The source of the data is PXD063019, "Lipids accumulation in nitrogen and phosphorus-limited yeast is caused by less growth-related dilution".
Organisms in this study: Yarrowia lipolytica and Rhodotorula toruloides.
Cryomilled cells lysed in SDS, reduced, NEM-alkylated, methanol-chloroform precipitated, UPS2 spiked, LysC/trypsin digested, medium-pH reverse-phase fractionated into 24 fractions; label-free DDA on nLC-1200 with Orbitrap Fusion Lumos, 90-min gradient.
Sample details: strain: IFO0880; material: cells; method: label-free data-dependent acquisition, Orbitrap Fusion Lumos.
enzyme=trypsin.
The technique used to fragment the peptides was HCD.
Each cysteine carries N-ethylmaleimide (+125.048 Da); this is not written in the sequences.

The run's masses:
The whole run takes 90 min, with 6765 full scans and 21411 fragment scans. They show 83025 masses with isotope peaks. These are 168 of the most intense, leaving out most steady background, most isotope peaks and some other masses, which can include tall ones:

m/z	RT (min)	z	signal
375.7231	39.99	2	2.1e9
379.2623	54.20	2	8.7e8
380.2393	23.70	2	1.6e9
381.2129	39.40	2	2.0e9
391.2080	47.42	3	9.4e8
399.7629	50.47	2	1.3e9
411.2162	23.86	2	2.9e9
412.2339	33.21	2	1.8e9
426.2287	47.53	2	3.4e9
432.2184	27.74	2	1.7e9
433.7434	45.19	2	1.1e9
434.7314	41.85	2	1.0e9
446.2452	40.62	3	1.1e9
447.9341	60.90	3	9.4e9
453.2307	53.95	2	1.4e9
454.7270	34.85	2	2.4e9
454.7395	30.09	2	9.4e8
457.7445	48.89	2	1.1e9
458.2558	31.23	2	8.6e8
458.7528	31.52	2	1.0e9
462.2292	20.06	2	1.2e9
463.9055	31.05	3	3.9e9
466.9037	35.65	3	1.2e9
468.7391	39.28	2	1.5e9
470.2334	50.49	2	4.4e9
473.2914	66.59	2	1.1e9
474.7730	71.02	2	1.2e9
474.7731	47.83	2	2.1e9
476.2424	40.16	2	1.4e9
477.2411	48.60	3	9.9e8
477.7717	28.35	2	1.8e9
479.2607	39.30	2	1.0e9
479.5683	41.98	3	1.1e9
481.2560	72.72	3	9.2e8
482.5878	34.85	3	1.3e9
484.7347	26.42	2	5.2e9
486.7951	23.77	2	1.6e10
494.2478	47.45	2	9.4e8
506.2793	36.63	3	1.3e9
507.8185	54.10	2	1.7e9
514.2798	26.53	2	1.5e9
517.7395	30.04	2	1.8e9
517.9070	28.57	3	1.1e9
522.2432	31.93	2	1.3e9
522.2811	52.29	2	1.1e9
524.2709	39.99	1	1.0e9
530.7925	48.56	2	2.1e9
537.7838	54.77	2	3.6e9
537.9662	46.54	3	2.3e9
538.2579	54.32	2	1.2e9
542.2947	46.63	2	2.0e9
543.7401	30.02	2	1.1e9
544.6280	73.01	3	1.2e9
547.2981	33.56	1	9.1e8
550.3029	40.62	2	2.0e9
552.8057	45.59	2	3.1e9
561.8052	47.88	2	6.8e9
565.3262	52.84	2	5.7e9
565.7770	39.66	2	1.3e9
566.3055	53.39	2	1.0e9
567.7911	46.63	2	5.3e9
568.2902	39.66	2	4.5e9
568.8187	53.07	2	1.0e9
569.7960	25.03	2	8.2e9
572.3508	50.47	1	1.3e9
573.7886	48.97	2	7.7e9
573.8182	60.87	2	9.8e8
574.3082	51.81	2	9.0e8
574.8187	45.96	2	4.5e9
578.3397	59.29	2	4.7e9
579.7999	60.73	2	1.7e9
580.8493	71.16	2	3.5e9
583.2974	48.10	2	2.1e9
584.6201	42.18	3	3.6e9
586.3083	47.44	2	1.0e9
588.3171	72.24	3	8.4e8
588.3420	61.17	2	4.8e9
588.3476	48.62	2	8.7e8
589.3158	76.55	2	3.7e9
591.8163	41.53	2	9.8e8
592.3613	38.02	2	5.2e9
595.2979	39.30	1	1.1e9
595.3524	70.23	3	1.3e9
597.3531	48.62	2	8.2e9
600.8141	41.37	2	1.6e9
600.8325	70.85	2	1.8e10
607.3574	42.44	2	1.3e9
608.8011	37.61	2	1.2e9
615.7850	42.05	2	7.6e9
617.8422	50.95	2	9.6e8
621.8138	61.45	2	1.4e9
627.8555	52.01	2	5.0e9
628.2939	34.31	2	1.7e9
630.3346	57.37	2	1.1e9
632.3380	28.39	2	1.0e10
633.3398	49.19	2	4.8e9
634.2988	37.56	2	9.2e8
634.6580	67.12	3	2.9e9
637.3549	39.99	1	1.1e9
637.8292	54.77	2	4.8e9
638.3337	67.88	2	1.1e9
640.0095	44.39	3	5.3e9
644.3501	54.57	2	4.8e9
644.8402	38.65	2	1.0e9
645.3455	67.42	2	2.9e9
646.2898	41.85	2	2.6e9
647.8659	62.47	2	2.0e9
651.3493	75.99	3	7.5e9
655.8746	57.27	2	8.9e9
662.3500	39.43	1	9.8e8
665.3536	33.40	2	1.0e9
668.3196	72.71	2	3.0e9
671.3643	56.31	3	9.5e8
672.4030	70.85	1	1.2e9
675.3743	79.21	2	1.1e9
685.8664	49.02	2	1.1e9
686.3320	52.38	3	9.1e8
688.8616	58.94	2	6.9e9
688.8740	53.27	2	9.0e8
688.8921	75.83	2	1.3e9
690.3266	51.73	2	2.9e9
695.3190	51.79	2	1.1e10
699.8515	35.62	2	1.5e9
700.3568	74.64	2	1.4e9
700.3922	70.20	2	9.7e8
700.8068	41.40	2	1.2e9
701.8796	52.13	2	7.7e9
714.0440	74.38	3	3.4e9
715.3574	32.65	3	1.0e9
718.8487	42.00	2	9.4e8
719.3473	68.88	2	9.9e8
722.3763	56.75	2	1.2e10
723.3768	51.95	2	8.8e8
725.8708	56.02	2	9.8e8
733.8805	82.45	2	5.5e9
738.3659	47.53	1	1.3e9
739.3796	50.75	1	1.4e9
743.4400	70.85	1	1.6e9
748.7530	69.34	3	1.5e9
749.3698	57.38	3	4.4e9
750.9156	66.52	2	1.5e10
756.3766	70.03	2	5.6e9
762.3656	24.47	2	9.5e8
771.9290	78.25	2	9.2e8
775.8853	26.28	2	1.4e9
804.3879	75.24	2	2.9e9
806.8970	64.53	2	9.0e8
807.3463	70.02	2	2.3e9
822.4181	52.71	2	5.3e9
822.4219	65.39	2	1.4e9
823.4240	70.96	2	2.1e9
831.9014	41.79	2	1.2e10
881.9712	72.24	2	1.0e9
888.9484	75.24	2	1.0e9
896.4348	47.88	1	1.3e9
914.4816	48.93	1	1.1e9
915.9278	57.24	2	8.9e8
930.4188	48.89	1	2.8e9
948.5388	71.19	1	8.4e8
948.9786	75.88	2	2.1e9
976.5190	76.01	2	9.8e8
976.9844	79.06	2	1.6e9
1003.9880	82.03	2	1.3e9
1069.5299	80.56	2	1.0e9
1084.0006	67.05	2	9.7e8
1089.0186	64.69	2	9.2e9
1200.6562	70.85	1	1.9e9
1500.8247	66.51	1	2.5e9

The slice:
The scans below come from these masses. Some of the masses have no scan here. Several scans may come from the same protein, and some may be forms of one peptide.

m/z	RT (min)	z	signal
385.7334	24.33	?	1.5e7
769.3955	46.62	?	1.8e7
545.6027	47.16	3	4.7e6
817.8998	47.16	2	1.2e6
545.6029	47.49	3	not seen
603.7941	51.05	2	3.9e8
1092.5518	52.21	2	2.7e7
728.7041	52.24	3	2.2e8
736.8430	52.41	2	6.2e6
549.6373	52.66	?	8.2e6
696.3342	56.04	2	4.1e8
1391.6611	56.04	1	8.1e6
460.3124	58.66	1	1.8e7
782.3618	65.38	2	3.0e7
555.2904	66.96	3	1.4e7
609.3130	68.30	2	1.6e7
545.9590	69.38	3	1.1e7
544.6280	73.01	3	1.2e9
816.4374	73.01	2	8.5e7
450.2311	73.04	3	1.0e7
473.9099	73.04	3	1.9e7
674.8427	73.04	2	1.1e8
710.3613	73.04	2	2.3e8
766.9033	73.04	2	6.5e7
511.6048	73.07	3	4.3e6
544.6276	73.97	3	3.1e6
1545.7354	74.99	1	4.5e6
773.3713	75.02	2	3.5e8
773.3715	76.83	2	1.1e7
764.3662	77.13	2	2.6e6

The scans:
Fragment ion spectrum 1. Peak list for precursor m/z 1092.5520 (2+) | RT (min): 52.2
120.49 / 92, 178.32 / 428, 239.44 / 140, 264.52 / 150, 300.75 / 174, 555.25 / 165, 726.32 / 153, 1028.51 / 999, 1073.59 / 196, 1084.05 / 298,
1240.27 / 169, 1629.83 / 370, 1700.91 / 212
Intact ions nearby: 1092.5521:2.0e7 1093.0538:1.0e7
Labelled peaks: 555.25 = b6; 726.32 = b8; 1073.59 = y11; 1084.05 = prec-NH3 2+; 1629.83 = y17; 1700.91 = y18
Top candidate: TGSTHAGNASQVSDGAAAVLLTR - weak
Source protein: RHTO0S02e14972g1_1 (RHTO0S_02e14972g, A0A061AK10), if the peptide is right

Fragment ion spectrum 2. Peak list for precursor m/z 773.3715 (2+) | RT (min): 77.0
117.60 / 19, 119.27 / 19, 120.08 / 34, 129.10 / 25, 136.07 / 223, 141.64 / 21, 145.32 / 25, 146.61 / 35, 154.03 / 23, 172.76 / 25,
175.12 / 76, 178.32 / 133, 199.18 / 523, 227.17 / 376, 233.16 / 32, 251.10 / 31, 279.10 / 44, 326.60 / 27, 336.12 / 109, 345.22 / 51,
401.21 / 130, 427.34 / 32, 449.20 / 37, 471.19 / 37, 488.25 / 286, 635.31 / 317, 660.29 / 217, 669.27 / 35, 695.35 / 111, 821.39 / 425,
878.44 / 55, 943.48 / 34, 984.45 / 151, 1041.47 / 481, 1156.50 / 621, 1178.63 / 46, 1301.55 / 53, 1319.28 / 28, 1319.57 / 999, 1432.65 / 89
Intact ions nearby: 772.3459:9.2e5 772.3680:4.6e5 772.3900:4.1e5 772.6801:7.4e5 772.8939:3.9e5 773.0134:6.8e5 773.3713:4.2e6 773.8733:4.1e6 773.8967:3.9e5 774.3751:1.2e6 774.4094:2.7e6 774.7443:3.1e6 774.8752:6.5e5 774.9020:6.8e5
Labelled peaks: 120.08 = immonium F; 136.07 = immonium Y; 175.12 = y1; 199.18 = a2; 227.17 = b2; 251.10 = YN(+0.98)-CO internal; 279.10 = YN(+0.98) internal; 336.12 = YN(+0.98)G internal; 401.21 = y3; 449.20 = LYN(+0.98)G internal; 488.25 = y4; 635.31 = y5; 660.29 = y10 2+; 821.39 = y6; 984.45 = y7; 1041.47 = y8; 1156.50 = y9; 1301.55 = y10-H2O; 1319.57 = y10; 1432.65 = y11
Top candidate: ILYN(+0.98)GYWFSPER - very strong
Source protein: Argininosuccinate synthase (RHTO0S_04e10814g, A0A061AQK2)

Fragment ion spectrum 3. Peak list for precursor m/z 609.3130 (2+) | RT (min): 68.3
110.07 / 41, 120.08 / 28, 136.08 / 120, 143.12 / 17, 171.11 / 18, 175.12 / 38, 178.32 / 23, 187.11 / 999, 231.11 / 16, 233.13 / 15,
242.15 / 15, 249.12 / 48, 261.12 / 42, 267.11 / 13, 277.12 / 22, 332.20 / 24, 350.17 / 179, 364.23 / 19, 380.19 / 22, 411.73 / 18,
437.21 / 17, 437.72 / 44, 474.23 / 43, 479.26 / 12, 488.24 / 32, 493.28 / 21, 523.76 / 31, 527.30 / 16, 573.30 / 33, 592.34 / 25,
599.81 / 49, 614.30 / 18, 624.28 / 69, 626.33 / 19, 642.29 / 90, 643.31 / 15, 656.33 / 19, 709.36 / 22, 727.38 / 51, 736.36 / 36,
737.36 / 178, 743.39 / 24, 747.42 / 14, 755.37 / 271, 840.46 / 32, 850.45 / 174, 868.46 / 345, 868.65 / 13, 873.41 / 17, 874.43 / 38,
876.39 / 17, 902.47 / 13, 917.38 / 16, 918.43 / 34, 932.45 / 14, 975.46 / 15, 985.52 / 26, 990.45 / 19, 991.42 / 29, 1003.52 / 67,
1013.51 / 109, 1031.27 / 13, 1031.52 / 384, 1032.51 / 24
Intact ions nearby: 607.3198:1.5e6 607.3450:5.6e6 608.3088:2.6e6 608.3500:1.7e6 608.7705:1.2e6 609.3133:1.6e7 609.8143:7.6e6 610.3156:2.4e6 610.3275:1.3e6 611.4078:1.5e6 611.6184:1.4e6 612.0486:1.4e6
Labelled peaks: 110.07 = immonium H; 120.08 = immonium F; 136.08 = immonium Y; 187.11 = y2; 233.13 = YP-CO internal; 249.12 = a2; 261.12 = YP internal; 267.11 = EH internal; 277.12 = b2; 350.17 = y3; 364.23 = HLI internal; 380.19 = EHL internal; 479.26 = VEHL internal; 493.28 = EHLI internal; 527.30 = HLIY internal; 614.30 = a5; 624.28 = b5-H2O; 642.29 = b5; 727.38 = a6; 737.36 = b6-H2O; 755.37 = b6; 840.46 = a7; 850.45 = b7-H2O; 868.46 = b7; 1003.52 = a8; 1013.51 = b8-H2O; 1031.52 = b8
Top candidate: EFVEHLIYPA - very strong
Source protein: Argininosuccinate synthase (RHTO0S_04e10814g, A0A061AQK2)

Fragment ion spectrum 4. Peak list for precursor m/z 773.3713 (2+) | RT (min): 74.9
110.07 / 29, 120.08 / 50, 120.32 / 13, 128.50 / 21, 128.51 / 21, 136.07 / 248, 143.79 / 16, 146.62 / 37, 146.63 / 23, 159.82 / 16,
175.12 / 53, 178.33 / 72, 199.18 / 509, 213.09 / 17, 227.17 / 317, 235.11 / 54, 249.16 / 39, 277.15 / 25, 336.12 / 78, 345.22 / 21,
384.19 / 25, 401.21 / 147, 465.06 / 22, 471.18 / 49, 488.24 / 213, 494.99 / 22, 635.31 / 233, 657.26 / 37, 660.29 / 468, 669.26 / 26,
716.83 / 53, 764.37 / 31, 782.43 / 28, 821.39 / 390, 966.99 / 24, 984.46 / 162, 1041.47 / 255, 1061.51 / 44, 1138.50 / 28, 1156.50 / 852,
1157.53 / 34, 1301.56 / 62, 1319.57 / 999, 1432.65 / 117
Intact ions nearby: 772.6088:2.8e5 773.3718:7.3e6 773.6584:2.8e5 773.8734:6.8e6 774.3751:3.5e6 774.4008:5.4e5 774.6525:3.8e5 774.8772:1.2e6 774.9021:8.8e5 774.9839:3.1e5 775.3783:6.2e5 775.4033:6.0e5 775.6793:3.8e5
Same precursor as scan 2, but 2 min earlier. The peaks in common include scan 2's y5, y6, y7, y8, y9, y10, y10 2+ and y11.
Labelled peaks: 120.08 = immonium F; 136.07 = immonium Y; 175.12 = y1; 199.18 = a2; 227.17 = b2; 235.11 = FS internal; 249.16 = LY-CO internal; 277.15 = LY internal; 336.12 = YN(+0.98)G internal; 384.19 = y3-NH3; 401.21 = y3; 488.24 = y4; 635.31 = y5; 660.29 = y10 2+; 716.83 = y11 2+; 821.39 = y6; 984.46 = y7; 1041.47 = y8; 1138.50 = y9-H2O; 1156.50 = y9; 1301.56 = y10-H2O; 1319.57 = y10; 1432.65 = y11
Top candidate: ILYN(+0.98)GYWFSPER - very strong
Source protein: Argininosuccinate synthase (RHTO0S_04e10814g, A0A061AQK2)

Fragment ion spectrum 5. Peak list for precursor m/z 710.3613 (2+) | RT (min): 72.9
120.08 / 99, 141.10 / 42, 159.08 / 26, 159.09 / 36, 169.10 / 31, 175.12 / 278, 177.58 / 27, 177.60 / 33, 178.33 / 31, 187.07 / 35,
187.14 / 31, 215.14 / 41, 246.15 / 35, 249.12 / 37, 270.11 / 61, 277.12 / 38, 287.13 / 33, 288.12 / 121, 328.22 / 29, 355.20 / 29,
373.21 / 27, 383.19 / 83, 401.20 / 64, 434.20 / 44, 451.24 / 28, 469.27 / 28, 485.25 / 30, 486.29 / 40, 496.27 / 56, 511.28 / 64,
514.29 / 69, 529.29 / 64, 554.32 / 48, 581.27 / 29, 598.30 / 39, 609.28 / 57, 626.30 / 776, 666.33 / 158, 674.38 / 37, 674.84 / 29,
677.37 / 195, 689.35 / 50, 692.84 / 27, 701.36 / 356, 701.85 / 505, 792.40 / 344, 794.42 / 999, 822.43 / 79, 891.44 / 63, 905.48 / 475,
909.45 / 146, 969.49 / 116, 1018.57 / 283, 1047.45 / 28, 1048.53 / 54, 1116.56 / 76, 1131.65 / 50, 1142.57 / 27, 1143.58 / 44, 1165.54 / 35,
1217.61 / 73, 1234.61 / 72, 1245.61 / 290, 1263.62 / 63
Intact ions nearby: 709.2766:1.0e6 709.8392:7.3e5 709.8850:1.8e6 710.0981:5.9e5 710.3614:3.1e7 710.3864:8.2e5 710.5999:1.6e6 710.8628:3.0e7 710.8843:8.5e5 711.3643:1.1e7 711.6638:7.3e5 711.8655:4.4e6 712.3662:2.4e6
Labelled peaks: 120.08 = immonium F; 141.10 = a2; 159.09 = immonium W; 169.10 = b2; 175.12 = y1; 249.12 = FE-CO internal; 277.12 = FE internal; 287.13 = y2-NH3; 434.20 = y3-NH3; 485.25 = b8 2+; 511.28 = b4; 581.27 = y4-NH3; 598.30 = y4; 609.28 = b5-NH3; 626.30 = b5; 666.33 = y10-NH3 2+; 674.84 = y10 2+; 701.36 = prec-H2O 2+; 701.85 = prec-NH3 2+; 794.42 = y6; 822.43 = b7; 891.44 = y7-H2O; 909.45 = y7; 969.49 = b8; 1048.53 = y8-NH3; 1116.56 = b9; 1217.61 = a10; 1234.61 = y9-NH3; 1245.61 = b10
Top candidate: APWRDPVFFER - very strong
Source protein: Argininosuccinate synthase (RHTO0S_04e10814g, A0A061AQK2)

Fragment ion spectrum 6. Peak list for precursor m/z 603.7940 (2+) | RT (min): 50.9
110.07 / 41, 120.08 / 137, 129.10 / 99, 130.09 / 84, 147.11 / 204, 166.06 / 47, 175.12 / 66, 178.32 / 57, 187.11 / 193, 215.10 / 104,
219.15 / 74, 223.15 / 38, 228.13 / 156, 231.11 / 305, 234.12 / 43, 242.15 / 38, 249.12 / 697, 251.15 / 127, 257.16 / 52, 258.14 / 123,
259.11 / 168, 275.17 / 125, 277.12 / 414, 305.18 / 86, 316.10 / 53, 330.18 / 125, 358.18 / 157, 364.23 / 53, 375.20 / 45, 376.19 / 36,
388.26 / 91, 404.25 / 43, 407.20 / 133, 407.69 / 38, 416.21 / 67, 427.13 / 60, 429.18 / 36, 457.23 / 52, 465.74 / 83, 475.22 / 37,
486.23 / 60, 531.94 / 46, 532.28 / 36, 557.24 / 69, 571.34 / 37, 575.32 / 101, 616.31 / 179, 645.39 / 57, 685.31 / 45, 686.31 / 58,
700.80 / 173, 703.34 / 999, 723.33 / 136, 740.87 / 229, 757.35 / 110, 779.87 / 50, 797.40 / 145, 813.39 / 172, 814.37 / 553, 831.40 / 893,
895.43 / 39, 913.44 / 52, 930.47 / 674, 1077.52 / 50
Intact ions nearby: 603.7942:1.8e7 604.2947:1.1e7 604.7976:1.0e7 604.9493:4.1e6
Labelled peaks: 120.08 = immonium F; 129.10 = y1-H2O; 130.09 = y1-NH3; 147.11 = y1; 228.13 = VQ internal; 242.15 = LQ internal; 249.12 = a2; 257.16 = y2-H2O; 258.14 = y2-NH3; 259.11 = b2-H2O; 275.17 = y2; 277.12 = b2; 316.10 = SC internal; 358.18 = b3-H2O; 375.20 = FVQ internal; 376.19 = b3; 388.26 = y3; 407.20 = y6-H2O 2+; 407.69 = y6-NH3 2+; 416.21 = y6 2+; 429.18 = SCL internal; 457.23 = y7-NH3 2+; 465.74 = y7 2+; 486.23 = b4-H2O; 557.24 = QSCL internal; 616.31 = y4; 686.31 = y5-NH3; 703.34 = y5; 813.39 = y6-H2O; 814.37 = y6-NH3; 831.40 = y6; 913.44 = y7-NH3; 930.47 = y7
Top candidate: EFVQSCLQK - very strong
Source protein: Argininosuccinate synthase (RHTO0S_04e10814g, A0A061AQK2)

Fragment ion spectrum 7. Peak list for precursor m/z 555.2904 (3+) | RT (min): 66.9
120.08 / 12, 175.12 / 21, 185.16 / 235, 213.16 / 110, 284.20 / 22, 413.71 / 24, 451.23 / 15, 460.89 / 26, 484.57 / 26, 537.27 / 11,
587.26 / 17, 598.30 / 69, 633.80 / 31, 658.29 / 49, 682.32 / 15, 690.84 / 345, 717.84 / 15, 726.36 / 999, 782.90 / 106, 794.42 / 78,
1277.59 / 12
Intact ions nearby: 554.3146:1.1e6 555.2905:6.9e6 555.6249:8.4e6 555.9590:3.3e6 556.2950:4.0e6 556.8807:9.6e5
Compared with scan 5, the neutral mass is about 244.14 Da heavier. The peaks in common include that scan's y1, y4 and y6.
Labelled peaks: 120.08 = immonium F; 175.12 = y1; 185.16 = a2; 213.16 = b2; 284.20 = b3; 451.23 = y3; 460.89 = y10 3+; 484.57 = y11 3+; 587.26 = PW(+31.99)RD internal; 598.30 = y4; 633.80 = y9-NH3 2+; 682.32 = y10-NH3 2+; 690.84 = y10 2+; 717.84 = y11-NH3 2+; 726.36 = y11 2+; 782.90 = y12 2+; 794.42 = y6
Top candidate: VIAPW(+31.99)RDPVFFER - strong
Source protein: Argininosuccinate synthase (RHTO0S_04e10814g, A0A061AQK2)

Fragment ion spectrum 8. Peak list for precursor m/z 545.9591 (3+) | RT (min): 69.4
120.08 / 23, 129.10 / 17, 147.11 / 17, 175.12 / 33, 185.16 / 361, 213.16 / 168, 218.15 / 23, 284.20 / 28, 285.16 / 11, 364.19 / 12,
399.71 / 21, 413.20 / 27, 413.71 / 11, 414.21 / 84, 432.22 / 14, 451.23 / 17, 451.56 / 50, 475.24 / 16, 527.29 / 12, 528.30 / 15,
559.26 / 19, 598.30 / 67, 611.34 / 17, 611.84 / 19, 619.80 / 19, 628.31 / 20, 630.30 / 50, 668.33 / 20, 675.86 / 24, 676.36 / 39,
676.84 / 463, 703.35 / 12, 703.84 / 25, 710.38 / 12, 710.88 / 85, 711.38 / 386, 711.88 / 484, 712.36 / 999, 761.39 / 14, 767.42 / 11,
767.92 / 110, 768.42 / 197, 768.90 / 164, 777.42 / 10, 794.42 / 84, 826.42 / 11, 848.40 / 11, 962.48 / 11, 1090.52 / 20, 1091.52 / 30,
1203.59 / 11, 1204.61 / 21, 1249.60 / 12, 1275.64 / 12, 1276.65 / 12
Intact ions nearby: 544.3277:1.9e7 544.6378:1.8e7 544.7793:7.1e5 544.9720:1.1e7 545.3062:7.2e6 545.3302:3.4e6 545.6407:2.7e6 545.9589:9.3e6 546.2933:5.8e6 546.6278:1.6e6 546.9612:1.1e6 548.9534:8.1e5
Relative to scan 7, the neutral mass is about 27.99 Da lighter. The peaks in common include that scan's b2, b3, y1, y3, y4 and y6. Moved by the same mass, divided by the ion's charge: that scan's y10 2+ to 676.84, y10 3+ to 451.56, y11 2+ to 712.36, y11 3+ to 475.24, y12 2+ to 768.90.
Labelled peaks: 120.08 = immonium F; 175.12 = y1; 185.16 = a2; 213.16 = b2; 284.20 = b3; 451.23 = y3; 451.56 = y10 3+; 475.24 = y11 3+; 559.26 = PW(+3.99)RD internal; 598.30 = y4; 619.80 = y9-NH3 2+; 628.31 = y9 2+; 668.33 = y10-NH3 2+; 676.84 = y10 2+; 703.35 = y11-H2O 2+; 703.84 = y11-NH3 2+; 712.36 = y11 2+; 768.90 = y12 2+; 794.42 = y6
Top candidate: VIAPW(+3.99)RDPVFFER - strong
Source protein: Argininosuccinate synthase (RHTO0S_04e10814g, A0A061AQK2)

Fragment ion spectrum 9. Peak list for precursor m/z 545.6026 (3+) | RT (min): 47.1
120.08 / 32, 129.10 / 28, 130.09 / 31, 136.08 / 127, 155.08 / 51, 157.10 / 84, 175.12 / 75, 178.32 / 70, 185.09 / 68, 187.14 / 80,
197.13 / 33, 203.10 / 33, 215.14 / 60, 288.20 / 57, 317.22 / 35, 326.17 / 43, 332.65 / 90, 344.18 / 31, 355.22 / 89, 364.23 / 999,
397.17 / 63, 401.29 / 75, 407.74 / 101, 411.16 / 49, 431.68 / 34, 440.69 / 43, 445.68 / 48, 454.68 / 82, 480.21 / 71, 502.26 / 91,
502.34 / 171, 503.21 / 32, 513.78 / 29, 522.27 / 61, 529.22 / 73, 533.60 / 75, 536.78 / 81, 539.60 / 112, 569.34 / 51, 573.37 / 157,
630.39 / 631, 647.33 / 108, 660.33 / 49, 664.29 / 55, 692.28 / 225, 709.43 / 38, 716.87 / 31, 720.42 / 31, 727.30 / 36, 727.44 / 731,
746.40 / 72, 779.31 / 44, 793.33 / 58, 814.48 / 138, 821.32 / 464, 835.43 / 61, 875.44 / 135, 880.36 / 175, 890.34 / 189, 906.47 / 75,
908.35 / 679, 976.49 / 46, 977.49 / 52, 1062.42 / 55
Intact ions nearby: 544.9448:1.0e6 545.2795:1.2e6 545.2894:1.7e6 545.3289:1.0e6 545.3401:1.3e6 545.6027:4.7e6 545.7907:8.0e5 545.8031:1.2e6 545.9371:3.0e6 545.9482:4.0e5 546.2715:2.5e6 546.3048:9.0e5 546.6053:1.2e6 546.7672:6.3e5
Labelled peaks: 136.08 = immonium Y; 155.08 = PG internal; 157.10 = SP-CO internal; 175.12 = y1; 185.09 = SP internal; 288.20 = y2; 355.22 = y7-H2O 2+; 364.23 = y7 2+; 401.29 = y3; 407.74 = y8 2+; 411.16 = b6 2+; 445.68 = b7-H2O 2+; 454.68 = b7 2+; 502.34 = y4; 503.21 = b8 2+; 529.22 = b4; 539.60 = prec-H2O 3+; 573.37 = y5; 630.39 = y6; 664.29 = a5; 692.28 = b5; 709.43 = y7-H2O; 727.44 = y7; 793.33 = a6; 814.48 = y8; 821.32 = b6; 880.36 = a7; 890.34 = b7-H2O; 908.35 = b7; 1062.42 = b9
Top candidate: SRGCYESPGATILR - very strong
Source protein: Argininosuccinate synthase (RHTO0S_04e10814g, A0A061AQK2)
Further peaks fit a co-eluting peptide: LTEVNMGLGR, 2+, precursor 545.29. Ions: 215.14 = b2; 344.18 = b3; 647.33 = y6; 746.40 = y7; 875.44 = y8; 976.49 = y9

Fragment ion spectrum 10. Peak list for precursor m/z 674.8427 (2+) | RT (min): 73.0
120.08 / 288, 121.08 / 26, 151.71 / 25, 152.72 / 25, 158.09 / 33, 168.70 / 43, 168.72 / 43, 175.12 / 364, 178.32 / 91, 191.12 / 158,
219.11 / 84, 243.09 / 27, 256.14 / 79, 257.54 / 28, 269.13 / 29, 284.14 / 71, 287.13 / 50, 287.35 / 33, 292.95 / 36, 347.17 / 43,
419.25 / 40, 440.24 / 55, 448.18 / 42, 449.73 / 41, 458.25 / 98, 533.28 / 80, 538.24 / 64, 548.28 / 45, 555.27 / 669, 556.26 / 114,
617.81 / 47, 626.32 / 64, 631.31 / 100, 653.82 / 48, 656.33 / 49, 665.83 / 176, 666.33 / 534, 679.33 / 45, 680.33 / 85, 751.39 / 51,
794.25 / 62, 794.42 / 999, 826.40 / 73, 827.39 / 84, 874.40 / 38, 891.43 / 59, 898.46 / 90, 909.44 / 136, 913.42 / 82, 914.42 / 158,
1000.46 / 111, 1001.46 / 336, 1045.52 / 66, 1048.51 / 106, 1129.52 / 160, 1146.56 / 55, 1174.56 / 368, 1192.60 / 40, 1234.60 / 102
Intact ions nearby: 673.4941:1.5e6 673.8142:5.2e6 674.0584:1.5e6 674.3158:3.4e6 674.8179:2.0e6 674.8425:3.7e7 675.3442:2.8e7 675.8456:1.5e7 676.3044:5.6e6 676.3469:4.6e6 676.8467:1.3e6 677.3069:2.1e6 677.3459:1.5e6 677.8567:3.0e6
Compared with scan 5, this peptide measures about 71.04 Da lighter. The two peak together, so the shorter may have broken off the longer in the ion source. Recurring here: scan 5's y1, y6 and y7. Moved by the same mass, divided by the ion's charge: scan 5's b4 to 440.24 (b3 here), b5 to 555.27 (b4 here), b7 to 751.39 (b6 here), b8 to 898.46 (b7 here), b8 2+ to 449.73 (b7 2+ here).
Labelled peaks: 120.08 = immonium F; 121.08 = immonium F iso1; 158.09 = y1-NH3; 175.12 = y1; 256.14 = a2; 284.14 = b2; 287.13 = y2-NH3; 440.24 = b3; 449.73 = b7 2+; 533.28 = y8 2+; 538.24 = b4-NH3; 555.27 = b4; 665.83 = prec-H2O 2+; 666.33 = prec-NH3 2+; 751.39 = b6; 794.42 = y6; 891.43 = y7-H2O; 898.46 = b7; 909.44 = y7; 1045.52 = b8; 1048.51 = y8-NH3; 1174.56 = b9; 1234.60 = y9-NH3
Top candidate: PWRDPVFFER - very strong
Source protein: Argininosuccinate synthase (RHTO0S_04e10814g, A0A061AQK2)

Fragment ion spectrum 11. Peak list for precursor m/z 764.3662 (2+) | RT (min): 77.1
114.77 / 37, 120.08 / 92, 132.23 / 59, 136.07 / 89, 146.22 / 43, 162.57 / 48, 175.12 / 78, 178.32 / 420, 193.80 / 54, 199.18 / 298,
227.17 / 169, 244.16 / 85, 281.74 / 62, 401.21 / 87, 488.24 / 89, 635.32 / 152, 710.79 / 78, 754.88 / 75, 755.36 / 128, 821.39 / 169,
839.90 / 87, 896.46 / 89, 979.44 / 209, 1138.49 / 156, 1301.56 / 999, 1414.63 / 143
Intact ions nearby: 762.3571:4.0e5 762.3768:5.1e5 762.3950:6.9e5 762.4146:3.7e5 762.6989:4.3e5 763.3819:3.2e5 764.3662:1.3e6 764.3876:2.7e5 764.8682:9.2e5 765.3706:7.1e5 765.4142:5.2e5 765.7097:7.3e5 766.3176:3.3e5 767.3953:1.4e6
Against scan 4, the neutral mass is about 18.01 Da lighter. The peaks in common include that scan's b2, y1, y3, y4, y5 and y6. Shifted by that mass: that scan's y9 to 1138.49, y10 to 1301.56, y11 to 1414.63.
Labelled peaks: 120.08 = immonium F; 136.07 = immonium Y; 175.12 = y1; 199.18 = a2; 227.17 = b2; 401.21 = y3; 488.24 = y4; 635.32 = y5; 755.36 = prec-H2O 2+; 821.39 = y6; 1138.49 = y9; 1301.56 = y10; 1414.63 = y11
Top candidate: ILYN(-17.03)GYWFSPER - moderate
Source protein: Argininosuccinate synthase (RHTO0S_04e10814g, A0A061AQK2), if the peptide is right

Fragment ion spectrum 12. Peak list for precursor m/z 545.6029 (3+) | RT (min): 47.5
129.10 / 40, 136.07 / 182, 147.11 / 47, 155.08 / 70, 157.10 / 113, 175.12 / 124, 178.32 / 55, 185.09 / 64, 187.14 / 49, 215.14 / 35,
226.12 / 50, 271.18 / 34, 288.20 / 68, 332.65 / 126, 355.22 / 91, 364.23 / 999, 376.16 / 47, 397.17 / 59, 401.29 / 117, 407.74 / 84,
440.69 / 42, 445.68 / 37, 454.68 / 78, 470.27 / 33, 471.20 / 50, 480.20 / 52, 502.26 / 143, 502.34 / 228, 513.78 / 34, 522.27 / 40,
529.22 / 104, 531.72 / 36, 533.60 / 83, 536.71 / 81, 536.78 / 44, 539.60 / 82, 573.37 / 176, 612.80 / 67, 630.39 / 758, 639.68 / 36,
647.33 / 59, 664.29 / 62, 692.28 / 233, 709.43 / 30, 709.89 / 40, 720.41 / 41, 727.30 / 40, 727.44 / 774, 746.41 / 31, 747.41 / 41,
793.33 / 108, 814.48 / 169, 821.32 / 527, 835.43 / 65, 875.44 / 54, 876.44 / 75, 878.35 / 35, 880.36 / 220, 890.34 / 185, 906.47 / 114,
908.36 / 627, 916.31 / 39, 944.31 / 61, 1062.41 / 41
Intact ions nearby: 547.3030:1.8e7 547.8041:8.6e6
The same precursor as scan 9 and at about the same time. Recurring here: that scan's y3, y4, y5, y6, y7, y7 2+, y8 and y8 2+.
Labelled peaks: 136.07 = immonium Y; 155.08 = PG internal; 157.10 = SP-CO internal; 175.12 = y1; 185.09 = SP internal; 187.14 = TI-CO internal; 215.14 = TI internal; 226.12 = PGA internal; 271.18 = y2-NH3; 288.20 = y2; 355.22 = y7-H2O 2+; 364.23 = y7 2+; 401.29 = y3; 407.74 = y8 2+; 445.68 = b7-H2O 2+; 454.68 = b7 2+; 502.34 = y4; 529.22 = b4; 531.72 = b9 2+; 539.60 = prec-H2O 3+; 573.37 = y5; 630.39 = y6; 664.29 = a5; 692.28 = b5; 709.43 = y7-H2O; 727.44 = y7; 793.33 = a6; 814.48 = y8; 821.32 = b6; 880.36 = a7; 890.34 = b7-H2O; 908.36 = b7
Top candidate: SRGCYESPGATILR - very strong
Source protein: Argininosuccinate synthase (RHTO0S_04e10814g, A0A061AQK2)

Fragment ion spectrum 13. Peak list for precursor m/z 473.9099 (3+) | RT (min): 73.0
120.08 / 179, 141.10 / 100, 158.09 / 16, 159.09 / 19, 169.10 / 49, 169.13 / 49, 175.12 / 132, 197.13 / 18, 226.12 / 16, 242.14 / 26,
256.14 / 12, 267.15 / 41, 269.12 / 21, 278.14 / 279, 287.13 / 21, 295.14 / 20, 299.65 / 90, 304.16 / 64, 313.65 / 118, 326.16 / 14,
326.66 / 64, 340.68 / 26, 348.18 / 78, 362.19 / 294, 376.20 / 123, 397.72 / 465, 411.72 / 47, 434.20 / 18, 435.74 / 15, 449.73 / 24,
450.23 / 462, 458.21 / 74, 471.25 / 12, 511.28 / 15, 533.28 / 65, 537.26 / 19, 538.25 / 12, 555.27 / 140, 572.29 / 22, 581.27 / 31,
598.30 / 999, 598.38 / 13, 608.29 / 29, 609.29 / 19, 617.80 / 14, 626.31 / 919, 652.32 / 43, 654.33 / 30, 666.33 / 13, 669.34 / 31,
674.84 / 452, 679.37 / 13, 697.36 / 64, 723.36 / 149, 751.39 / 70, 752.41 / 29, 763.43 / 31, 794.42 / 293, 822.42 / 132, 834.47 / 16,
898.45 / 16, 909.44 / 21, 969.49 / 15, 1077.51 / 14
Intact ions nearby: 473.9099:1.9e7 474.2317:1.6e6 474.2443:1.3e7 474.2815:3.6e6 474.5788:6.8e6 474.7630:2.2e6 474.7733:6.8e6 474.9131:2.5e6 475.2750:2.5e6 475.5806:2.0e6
The same neutral mass as scan 5, at another charge and at about the same time. Recurring here: scan 5's b4, b7, b8, y1, y4, y6, y7 and y10 2+.
Labelled peaks: 120.08 = immonium F; 141.10 = a2; 158.09 = y1-NH3; 159.09 = immonium W; 169.10 = b2; 169.13 = PV-CO internal; 175.12 = y1; 197.13 = PV internal; 226.12 = y3 2+; 256.14 = b4 2+; 267.15 = FF-CO internal; 287.13 = y2-NH3; 295.14 = FF internal; 299.65 = y4 2+; 304.16 = y2; 313.65 = b5 2+; 340.68 = y5-NH3 2+; 397.72 = y6 2+; 411.72 = b7 2+; 434.20 = y3-NH3; 450.23 = y10 3+; 458.21 = WRD internal; 511.28 = b4; 533.28 = y8 2+; 555.27 = PWRD internal; 581.27 = y4-NH3; 598.30 = y4; 608.29 = b5-H2O; 617.80 = y9-NH3 2+; 652.32 = PWRDP internal; 666.33 = y10-NH3 2+; 674.84 = y10 2+; 697.36 = y5; 723.36 = b6; 751.39 = PWRDPV internal; 794.42 = y6; 822.42 = b7; 909.44 = y7; 969.49 = b8
Top candidate: APWRDPVFFER - very strong
Source protein: Argininosuccinate synthase (RHTO0S_04e10814g, A0A061AQK2)

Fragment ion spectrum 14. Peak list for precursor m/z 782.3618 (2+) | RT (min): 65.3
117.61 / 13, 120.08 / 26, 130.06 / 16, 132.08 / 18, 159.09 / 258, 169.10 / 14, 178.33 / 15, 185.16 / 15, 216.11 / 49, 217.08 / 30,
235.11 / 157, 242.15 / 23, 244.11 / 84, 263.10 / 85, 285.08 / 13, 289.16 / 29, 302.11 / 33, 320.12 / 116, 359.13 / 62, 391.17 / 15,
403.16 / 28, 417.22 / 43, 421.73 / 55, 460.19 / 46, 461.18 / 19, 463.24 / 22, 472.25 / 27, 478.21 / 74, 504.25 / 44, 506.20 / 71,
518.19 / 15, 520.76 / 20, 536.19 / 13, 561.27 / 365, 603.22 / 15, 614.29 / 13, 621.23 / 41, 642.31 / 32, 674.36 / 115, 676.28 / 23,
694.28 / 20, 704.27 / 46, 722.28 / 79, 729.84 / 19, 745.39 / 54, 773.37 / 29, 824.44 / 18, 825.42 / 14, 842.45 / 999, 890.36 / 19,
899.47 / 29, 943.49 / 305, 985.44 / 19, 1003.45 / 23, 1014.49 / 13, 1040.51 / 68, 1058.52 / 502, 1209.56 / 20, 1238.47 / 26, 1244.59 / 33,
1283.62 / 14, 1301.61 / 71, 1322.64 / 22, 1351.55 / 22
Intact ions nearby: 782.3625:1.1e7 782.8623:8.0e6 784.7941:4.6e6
Labelled peaks: 120.08 = immonium F; 159.09 = immonium W; 169.10 = PA internal; 216.11 = GW-CO internal; 217.08 = DT internal; 235.11 = a2; 242.15 = AIG internal; 244.11 = GW internal; 263.10 = b2; 289.16 = y3; 302.11 = b3-H2O; 320.12 = b3; 359.13 = GWD internal; 391.17 = FGW internal; 403.16 = WDT internal; 417.22 = y5; 421.73 = y10 2+; 463.24 = y11-H2O 2+; 472.25 = y11 2+; 478.21 = a4; 504.25 = y6; 506.20 = b4; 520.76 = y12-H2O 2+; 561.27 = y7; 603.22 = b5-H2O; 614.29 = y13-NH3 2+; 621.23 = b5; 642.31 = y14-H2O 2+; 674.36 = y8; 694.28 = a6; 704.27 = b6-H2O; 722.28 = b6; 745.39 = y9; 824.44 = y10-H2O; 825.42 = y10-NH3; 842.45 = y10; 890.36 = b8; 943.49 = y11; 985.44 = b9-H2O; 1003.45 = b9; 1040.51 = y12-H2O; 1058.52 = y12; 1244.59 = y13; 1283.62 = y14-H2O; 1301.61 = y14
Top candidate: DFGWDTPAIGSGAGGR - very strong
Source protein: Chloride channel protein (AAT19DRAFT_14836, A0A2T0A8Z1)

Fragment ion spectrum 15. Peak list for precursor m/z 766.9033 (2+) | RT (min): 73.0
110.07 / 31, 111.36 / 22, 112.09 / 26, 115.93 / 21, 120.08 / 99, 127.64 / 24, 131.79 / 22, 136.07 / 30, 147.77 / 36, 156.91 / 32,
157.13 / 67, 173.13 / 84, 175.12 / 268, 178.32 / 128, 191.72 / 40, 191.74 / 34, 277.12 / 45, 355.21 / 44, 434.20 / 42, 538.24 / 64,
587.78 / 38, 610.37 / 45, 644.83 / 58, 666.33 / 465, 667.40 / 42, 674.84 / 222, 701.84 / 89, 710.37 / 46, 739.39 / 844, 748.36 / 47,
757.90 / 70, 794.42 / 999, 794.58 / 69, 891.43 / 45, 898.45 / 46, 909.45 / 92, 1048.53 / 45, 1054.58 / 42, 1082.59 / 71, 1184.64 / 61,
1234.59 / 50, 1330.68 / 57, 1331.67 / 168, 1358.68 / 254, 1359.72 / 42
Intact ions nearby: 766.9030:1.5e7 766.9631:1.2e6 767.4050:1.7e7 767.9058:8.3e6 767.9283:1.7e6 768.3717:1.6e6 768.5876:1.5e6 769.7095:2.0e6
Against scan 5, the neutral mass is about 113.08 Da heavier. The two peak together, so the shorter may have broken off the longer in the ion source. Shared peaks include scan 5's y1, y6, y7 and y10 2+. Shifted by that mass: that scan's b5 to 739.39 (b6 here), b8 to 1082.59 (b9 here), b10 to 1358.68 (b11 here).
Labelled peaks: 112.09 = immonium R-NH3; 120.08 = immonium F; 157.13 = a2; 175.12 = y1; 277.12 = FE internal; 434.20 = y3-NH3; 666.33 = y10-NH3 2+; 674.84 = y10 2+; 701.84 = y11-NH3 2+; 710.37 = y11 2+; 739.39 = b6; 757.90 = prec-H2O 2+; 794.42 = y6; 891.43 = y7-H2O; 909.45 = y7; 1048.53 = y8-NH3; 1054.58 = a9; 1082.59 = b9; 1234.59 = y9-NH3; 1330.68 = y10-H2O; 1358.68 = b11
Top candidate: IAPWRDPVFFER - very strong
Source protein: Argininosuccinate synthase (RHTO0S_04e10814g, A0A061AQK2)

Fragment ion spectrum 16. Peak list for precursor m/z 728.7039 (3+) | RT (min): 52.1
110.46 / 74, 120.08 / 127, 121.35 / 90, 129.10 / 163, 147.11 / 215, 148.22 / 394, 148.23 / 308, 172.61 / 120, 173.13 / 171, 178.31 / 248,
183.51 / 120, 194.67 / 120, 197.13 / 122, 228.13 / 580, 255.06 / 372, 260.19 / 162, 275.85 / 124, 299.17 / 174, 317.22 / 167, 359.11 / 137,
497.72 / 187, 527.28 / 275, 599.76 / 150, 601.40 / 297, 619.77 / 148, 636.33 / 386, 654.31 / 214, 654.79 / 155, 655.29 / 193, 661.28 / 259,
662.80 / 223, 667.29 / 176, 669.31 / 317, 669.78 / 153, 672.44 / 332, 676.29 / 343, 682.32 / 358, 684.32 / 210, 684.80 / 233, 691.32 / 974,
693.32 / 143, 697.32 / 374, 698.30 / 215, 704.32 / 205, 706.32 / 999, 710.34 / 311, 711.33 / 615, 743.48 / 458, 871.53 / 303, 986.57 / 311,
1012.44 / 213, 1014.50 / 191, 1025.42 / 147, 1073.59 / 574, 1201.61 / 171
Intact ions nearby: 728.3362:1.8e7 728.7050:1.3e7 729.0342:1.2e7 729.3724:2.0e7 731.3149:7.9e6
Labelled peaks: 497.72 = b11-H2O 2+; 601.40 = y5; 672.44 = y6; 743.48 = y7; 871.53 = y9; 986.57 = y10; 1012.44 = b11; 1073.59 = y11
Top candidate: TGSTHAGNASQVSDGAAAVLLTR - strong
Source protein: RHTO0S02e14972g1_1 (RHTO0S_02e14972g, A0A061AK10)

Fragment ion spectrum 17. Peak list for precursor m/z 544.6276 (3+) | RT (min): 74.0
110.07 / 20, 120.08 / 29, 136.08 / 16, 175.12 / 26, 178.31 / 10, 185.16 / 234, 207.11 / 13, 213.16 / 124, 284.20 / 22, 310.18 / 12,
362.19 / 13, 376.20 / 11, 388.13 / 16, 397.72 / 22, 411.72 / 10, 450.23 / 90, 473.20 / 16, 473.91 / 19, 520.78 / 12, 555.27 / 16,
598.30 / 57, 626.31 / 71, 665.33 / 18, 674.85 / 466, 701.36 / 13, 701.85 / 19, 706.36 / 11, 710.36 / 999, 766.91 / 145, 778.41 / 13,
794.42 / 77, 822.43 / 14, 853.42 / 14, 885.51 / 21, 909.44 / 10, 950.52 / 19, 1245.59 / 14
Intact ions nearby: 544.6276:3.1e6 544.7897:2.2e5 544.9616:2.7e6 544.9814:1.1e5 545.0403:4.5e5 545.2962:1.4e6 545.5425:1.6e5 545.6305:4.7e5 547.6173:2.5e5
Compared with scan 8, the neutral mass is about 3.99 Da lighter. Recurring here: scan 8's b2, b3, y1, y4 and y6. Shifted by that mass, divided by the ion's charge: scan 8's y9 2+ to 626.31, y10 2+ to 674.85, y10 3+ to 450.23, y11 2+ to 710.36, y11 3+ to 473.91.
Labelled peaks: 120.08 = immonium F; 175.12 = y1; 185.16 = a2; 213.16 = b2; 284.20 = b3; 450.23 = y10 3+; 473.91 = y11 3+; 555.27 = PWRD internal; 598.30 = y4; 626.31 = y9 2+; 674.85 = y10 2+; 701.36 = y11-H2O 2+; 701.85 = y11-NH3 2+; 710.36 = y11 2+; 766.91 = y12 2+; 794.42 = y6; 909.44 = y7
Top candidate: VIAPWRDPVFFER - very strong
Source protein: Argininosuccinate synthase (RHTO0S_04e10814g, A0A061AQK2)

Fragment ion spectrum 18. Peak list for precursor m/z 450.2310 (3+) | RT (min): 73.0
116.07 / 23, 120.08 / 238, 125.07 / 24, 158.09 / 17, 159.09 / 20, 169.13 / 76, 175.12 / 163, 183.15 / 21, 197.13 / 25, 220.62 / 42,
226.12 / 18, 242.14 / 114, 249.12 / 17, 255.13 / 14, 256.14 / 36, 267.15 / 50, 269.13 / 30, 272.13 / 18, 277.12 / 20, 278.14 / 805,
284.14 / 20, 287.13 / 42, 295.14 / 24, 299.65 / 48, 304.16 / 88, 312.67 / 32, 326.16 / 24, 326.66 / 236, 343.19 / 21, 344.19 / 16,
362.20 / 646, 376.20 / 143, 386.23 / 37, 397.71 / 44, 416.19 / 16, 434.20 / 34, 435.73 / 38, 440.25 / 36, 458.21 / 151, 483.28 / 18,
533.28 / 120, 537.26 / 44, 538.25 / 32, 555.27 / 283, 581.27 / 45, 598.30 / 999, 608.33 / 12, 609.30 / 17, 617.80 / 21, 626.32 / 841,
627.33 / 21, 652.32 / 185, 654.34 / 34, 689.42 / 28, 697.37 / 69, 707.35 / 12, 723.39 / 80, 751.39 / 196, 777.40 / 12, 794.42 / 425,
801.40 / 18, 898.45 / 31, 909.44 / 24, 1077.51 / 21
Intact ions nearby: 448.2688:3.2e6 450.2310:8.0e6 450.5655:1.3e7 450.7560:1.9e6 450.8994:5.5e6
The same neutral mass as scan 10, in a different charge state and at about the same time. The peaks in common include that scan's b2, b4, b6, b7, y1, y6, y7 and y8 2+.
Labelled peaks: 120.08 = immonium F; 158.09 = y1-NH3; 159.09 = immonium W; 169.13 = PV-CO internal; 175.12 = y1; 197.13 = PV internal; 220.62 = b3 2+; 226.12 = y3 2+; 249.12 = FE-CO internal; 256.14 = a2; 267.15 = FF-CO internal; 272.13 = RD internal; 277.12 = FE internal; 278.14 = b4 2+; 284.14 = b2; 287.13 = y2-NH3; 295.14 = FF internal; 299.65 = y4 2+; 304.16 = y2; 326.66 = b5 2+; 343.19 = WR internal; 344.19 = PVF internal; 376.20 = b6 2+; 397.71 = y6 2+; 434.20 = y3-NH3; 458.21 = WRD internal; 533.28 = y8 2+; 537.26 = b4-H2O; 555.27 = b4; 581.27 = y4-NH3; 598.30 = y4; 617.80 = y9-NH3 2+; 626.32 = y9 2+; 652.32 = b5; 697.37 = y5; 723.39 = a6; 751.39 = b6; 777.40 = y6-NH3; 794.42 = y6; 898.45 = b7; 909.44 = y7
Top candidate: PWRDPVFFER - very strong
Source protein: Argininosuccinate synthase (RHTO0S_04e10814g, A0A061AQK2)

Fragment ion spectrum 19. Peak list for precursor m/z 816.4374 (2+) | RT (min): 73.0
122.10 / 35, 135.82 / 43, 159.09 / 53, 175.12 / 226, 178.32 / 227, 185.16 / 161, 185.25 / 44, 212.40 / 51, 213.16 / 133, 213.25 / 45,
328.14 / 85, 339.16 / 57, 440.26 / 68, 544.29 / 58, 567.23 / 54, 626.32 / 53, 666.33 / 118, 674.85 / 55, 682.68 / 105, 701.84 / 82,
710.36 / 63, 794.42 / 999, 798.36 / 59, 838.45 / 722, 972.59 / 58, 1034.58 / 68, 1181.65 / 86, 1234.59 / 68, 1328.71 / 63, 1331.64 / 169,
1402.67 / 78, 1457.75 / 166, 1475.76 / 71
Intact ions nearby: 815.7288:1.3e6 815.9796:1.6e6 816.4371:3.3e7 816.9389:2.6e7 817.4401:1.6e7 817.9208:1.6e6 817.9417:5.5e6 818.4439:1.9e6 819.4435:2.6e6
The same neutral mass as scan 17, at another charge. Shared peaks include scan 17's b2, y1, y6, y9 2+, y10 2+ and y11 2+.
Labelled peaks: 159.09 = immonium W; 175.12 = y1; 185.16 = a2; 213.16 = b2; 626.32 = y9 2+; 666.33 = y10-NH3 2+; 674.85 = y10 2+; 701.84 = y11-NH3 2+; 710.36 = y11 2+; 794.42 = y6; 838.45 = b7; 1034.58 = b9; 1181.65 = b10; 1234.59 = y9-NH3; 1328.71 = b11; 1331.64 = y10-NH3; 1402.67 = y11-NH3; 1457.75 = b12
Top candidate: VIAPWRDPVFFER - very strong
Source protein: Argininosuccinate synthase (RHTO0S_04e10814g, A0A061AQK2)

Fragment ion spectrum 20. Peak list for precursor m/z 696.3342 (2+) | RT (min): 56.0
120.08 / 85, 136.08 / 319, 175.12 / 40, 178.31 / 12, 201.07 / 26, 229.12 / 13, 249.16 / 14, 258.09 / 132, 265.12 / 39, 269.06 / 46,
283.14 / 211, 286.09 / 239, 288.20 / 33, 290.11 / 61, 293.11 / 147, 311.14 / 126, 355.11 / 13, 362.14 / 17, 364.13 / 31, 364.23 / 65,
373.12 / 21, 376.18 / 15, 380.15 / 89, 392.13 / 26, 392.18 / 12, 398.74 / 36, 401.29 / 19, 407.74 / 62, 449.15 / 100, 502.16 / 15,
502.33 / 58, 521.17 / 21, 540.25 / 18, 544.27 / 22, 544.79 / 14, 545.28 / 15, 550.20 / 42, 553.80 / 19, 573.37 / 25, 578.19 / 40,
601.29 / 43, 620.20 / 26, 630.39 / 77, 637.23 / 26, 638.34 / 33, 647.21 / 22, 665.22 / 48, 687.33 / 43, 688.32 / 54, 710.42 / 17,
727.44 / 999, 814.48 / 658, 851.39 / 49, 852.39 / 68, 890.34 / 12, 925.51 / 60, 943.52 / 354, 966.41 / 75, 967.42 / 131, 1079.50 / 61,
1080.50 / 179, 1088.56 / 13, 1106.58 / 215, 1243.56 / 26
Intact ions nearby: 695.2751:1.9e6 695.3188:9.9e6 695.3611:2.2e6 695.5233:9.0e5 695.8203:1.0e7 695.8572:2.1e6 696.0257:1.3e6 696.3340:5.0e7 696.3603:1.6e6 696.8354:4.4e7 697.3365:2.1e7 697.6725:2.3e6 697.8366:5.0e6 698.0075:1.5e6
Against scan 9, the neutral mass is about 243.13 Da lighter. Shared peaks include that scan's y3, y4, y5, y6, y7, y7 2+, y8 and y8 2+. Moved by the same mass: that scan's b4 to 286.09 (b2 here), b5 to 449.15 (b3 here), b6 to 578.19 (b4 here), b7 to 665.22 (b5 here).
Labelled peaks: 136.08 = immonium Y; 175.12 = y1; 258.09 = a2; 265.12 = YE-CO internal; 286.09 = b2; 288.20 = y2; 293.11 = YE internal; 362.14 = YES-H2O internal; 364.13 = CY-CO internal; 364.23 = y7 2+; 380.15 = YES internal; 392.13 = CY internal; 398.74 = y8-H2O 2+; 401.29 = y3; 407.74 = y8 2+; 449.15 = b3; 502.33 = y4; 521.17 = CYE internal; 544.79 = y10-H2O 2+; 545.28 = y10-NH3 2+; 550.20 = a4; 553.80 = y10 2+; 573.37 = y5; 578.19 = b4; 630.39 = y6; 637.23 = a5; 647.21 = b5-H2O; 665.22 = b5; 687.33 = prec-H2O 2+; 710.42 = y7-NH3; 727.44 = y7; 814.48 = y8; 925.51 = y9-H2O; 943.52 = y9; 1106.58 = y10
Top candidate: GCYESPGATILR - very strong
Source protein: Argininosuccinate synthase (RHTO0S_04e10814g, A0A061AQK2)

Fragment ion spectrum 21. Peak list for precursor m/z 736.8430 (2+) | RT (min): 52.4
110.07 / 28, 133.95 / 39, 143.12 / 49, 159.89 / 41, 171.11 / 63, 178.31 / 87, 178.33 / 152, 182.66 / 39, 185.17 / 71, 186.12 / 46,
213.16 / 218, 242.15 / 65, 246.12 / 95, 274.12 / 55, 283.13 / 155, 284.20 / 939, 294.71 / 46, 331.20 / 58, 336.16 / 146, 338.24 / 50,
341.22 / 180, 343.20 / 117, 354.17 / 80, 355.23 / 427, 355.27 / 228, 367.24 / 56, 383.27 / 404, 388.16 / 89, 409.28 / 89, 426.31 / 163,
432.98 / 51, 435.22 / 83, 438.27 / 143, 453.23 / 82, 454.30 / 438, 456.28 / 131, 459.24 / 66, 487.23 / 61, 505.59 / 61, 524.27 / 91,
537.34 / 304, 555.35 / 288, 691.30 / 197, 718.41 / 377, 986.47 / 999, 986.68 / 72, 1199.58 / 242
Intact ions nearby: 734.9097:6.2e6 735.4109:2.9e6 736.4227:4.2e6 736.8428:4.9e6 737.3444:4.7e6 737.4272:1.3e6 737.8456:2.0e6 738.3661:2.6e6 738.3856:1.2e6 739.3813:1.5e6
Labelled peaks: 246.12 = a2; 274.12 = b2; 388.16 = b4; 459.24 = a5; 487.23 = b5; 986.47 = y8; 1199.58 = y11
Top candidate: SWGGVPYYETSAR - weak
Source protein: Ras-related protein RSR1 (Rt10032_c13g5121, A0A511KNK2), if the peptide is right

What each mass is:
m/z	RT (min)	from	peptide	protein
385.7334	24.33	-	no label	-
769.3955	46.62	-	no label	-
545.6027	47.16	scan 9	SRGCYESPGATILR	Argininosuccinate synthase (A0A061AQK2)
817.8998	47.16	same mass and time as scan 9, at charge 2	SRGCYESPGATILR	Argininosuccinate synthase (A0A061AQK2)
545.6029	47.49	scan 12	SRGCYESPGATILR	Argininosuccinate synthase (A0A061AQK2)
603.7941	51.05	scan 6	EFVQSCLQK	Argininosuccinate synthase (A0A061AQK2)
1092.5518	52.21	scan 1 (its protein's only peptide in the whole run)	TGSTHAGNASQVSDGAAAVLLTR (uncertain)	RHTO0S02e14972g1_1 (A0A061AK10), if the peptide is right (rests on one peptide)
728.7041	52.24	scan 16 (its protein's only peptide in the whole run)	TGSTHAGNASQVSDGAAAVLLTR	RHTO0S02e14972g1_1 (A0A061AK10) (rests on one peptide)
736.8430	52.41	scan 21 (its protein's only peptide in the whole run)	SWGGVPYYETSAR (only a guess)	Ras-related protein RSR1 (A0A511KNK2), if the peptide is right (rests on one peptide)
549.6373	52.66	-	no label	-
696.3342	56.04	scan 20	GCYESPGATILR	Argininosuccinate synthase (A0A061AQK2)
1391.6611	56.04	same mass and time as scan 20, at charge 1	GCYESPGATILR	Argininosuccinate synthase (A0A061AQK2)
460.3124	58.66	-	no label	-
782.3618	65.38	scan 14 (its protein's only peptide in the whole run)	DFGWDTPAIGSGAGGR	Chloride channel protein (A0A2T0A8Z1) (rests on one peptide)
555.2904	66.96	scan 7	VIAPW(+31.99)RDPVFFER	Argininosuccinate synthase (A0A061AQK2)
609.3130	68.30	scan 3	EFVEHLIYPA	Argininosuccinate synthase (A0A061AQK2)
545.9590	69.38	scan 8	VIAPW(+3.99)RDPVFFER	Argininosuccinate synthase (A0A061AQK2)
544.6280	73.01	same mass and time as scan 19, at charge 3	VIAPWRDPVFFER	Argininosuccinate synthase (A0A061AQK2)
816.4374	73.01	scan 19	VIAPWRDPVFFER	Argininosuccinate synthase (A0A061AQK2)
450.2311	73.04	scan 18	PWRDPVFFER	Argininosuccinate synthase (A0A061AQK2)
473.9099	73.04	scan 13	APWRDPVFFER	Argininosuccinate synthase (A0A061AQK2)
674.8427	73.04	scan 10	PWRDPVFFER	Argininosuccinate synthase (A0A061AQK2)
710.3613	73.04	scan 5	APWRDPVFFER	Argininosuccinate synthase (A0A061AQK2)
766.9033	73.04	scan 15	IAPWRDPVFFER	Argininosuccinate synthase (A0A061AQK2)
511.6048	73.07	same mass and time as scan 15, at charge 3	IAPWRDPVFFER	Argininosuccinate synthase (A0A061AQK2)
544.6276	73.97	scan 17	VIAPWRDPVFFER	Argininosuccinate synthase (A0A061AQK2)
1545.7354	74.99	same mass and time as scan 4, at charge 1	ILYN(+0.98)GYWFSPER	Argininosuccinate synthase (A0A061AQK2)
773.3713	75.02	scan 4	ILYN(+0.98)GYWFSPER	Argininosuccinate synthase (A0A061AQK2)
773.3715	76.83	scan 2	ILYN(+0.98)GYWFSPER	Argininosuccinate synthase (A0A061AQK2)
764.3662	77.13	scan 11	ILYN(-17.03)GYWFSPER (uncertain)	Argininosuccinate synthase (A0A061AQK2), if the peptide is right

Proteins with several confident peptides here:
- Scans 2, 3, 4, 5, 6, 7, 8, 9, 10, 12, 13, 15, 17, 18, 19 and 20: 9 peptides of Argininosuccinate synthase (RHTO0S_04e10814g, A0A061AQK2). These scans cover residues 73-82, 147-159, 293-306 and 336-356 of its 442 residues. Scan 11 may belong here too.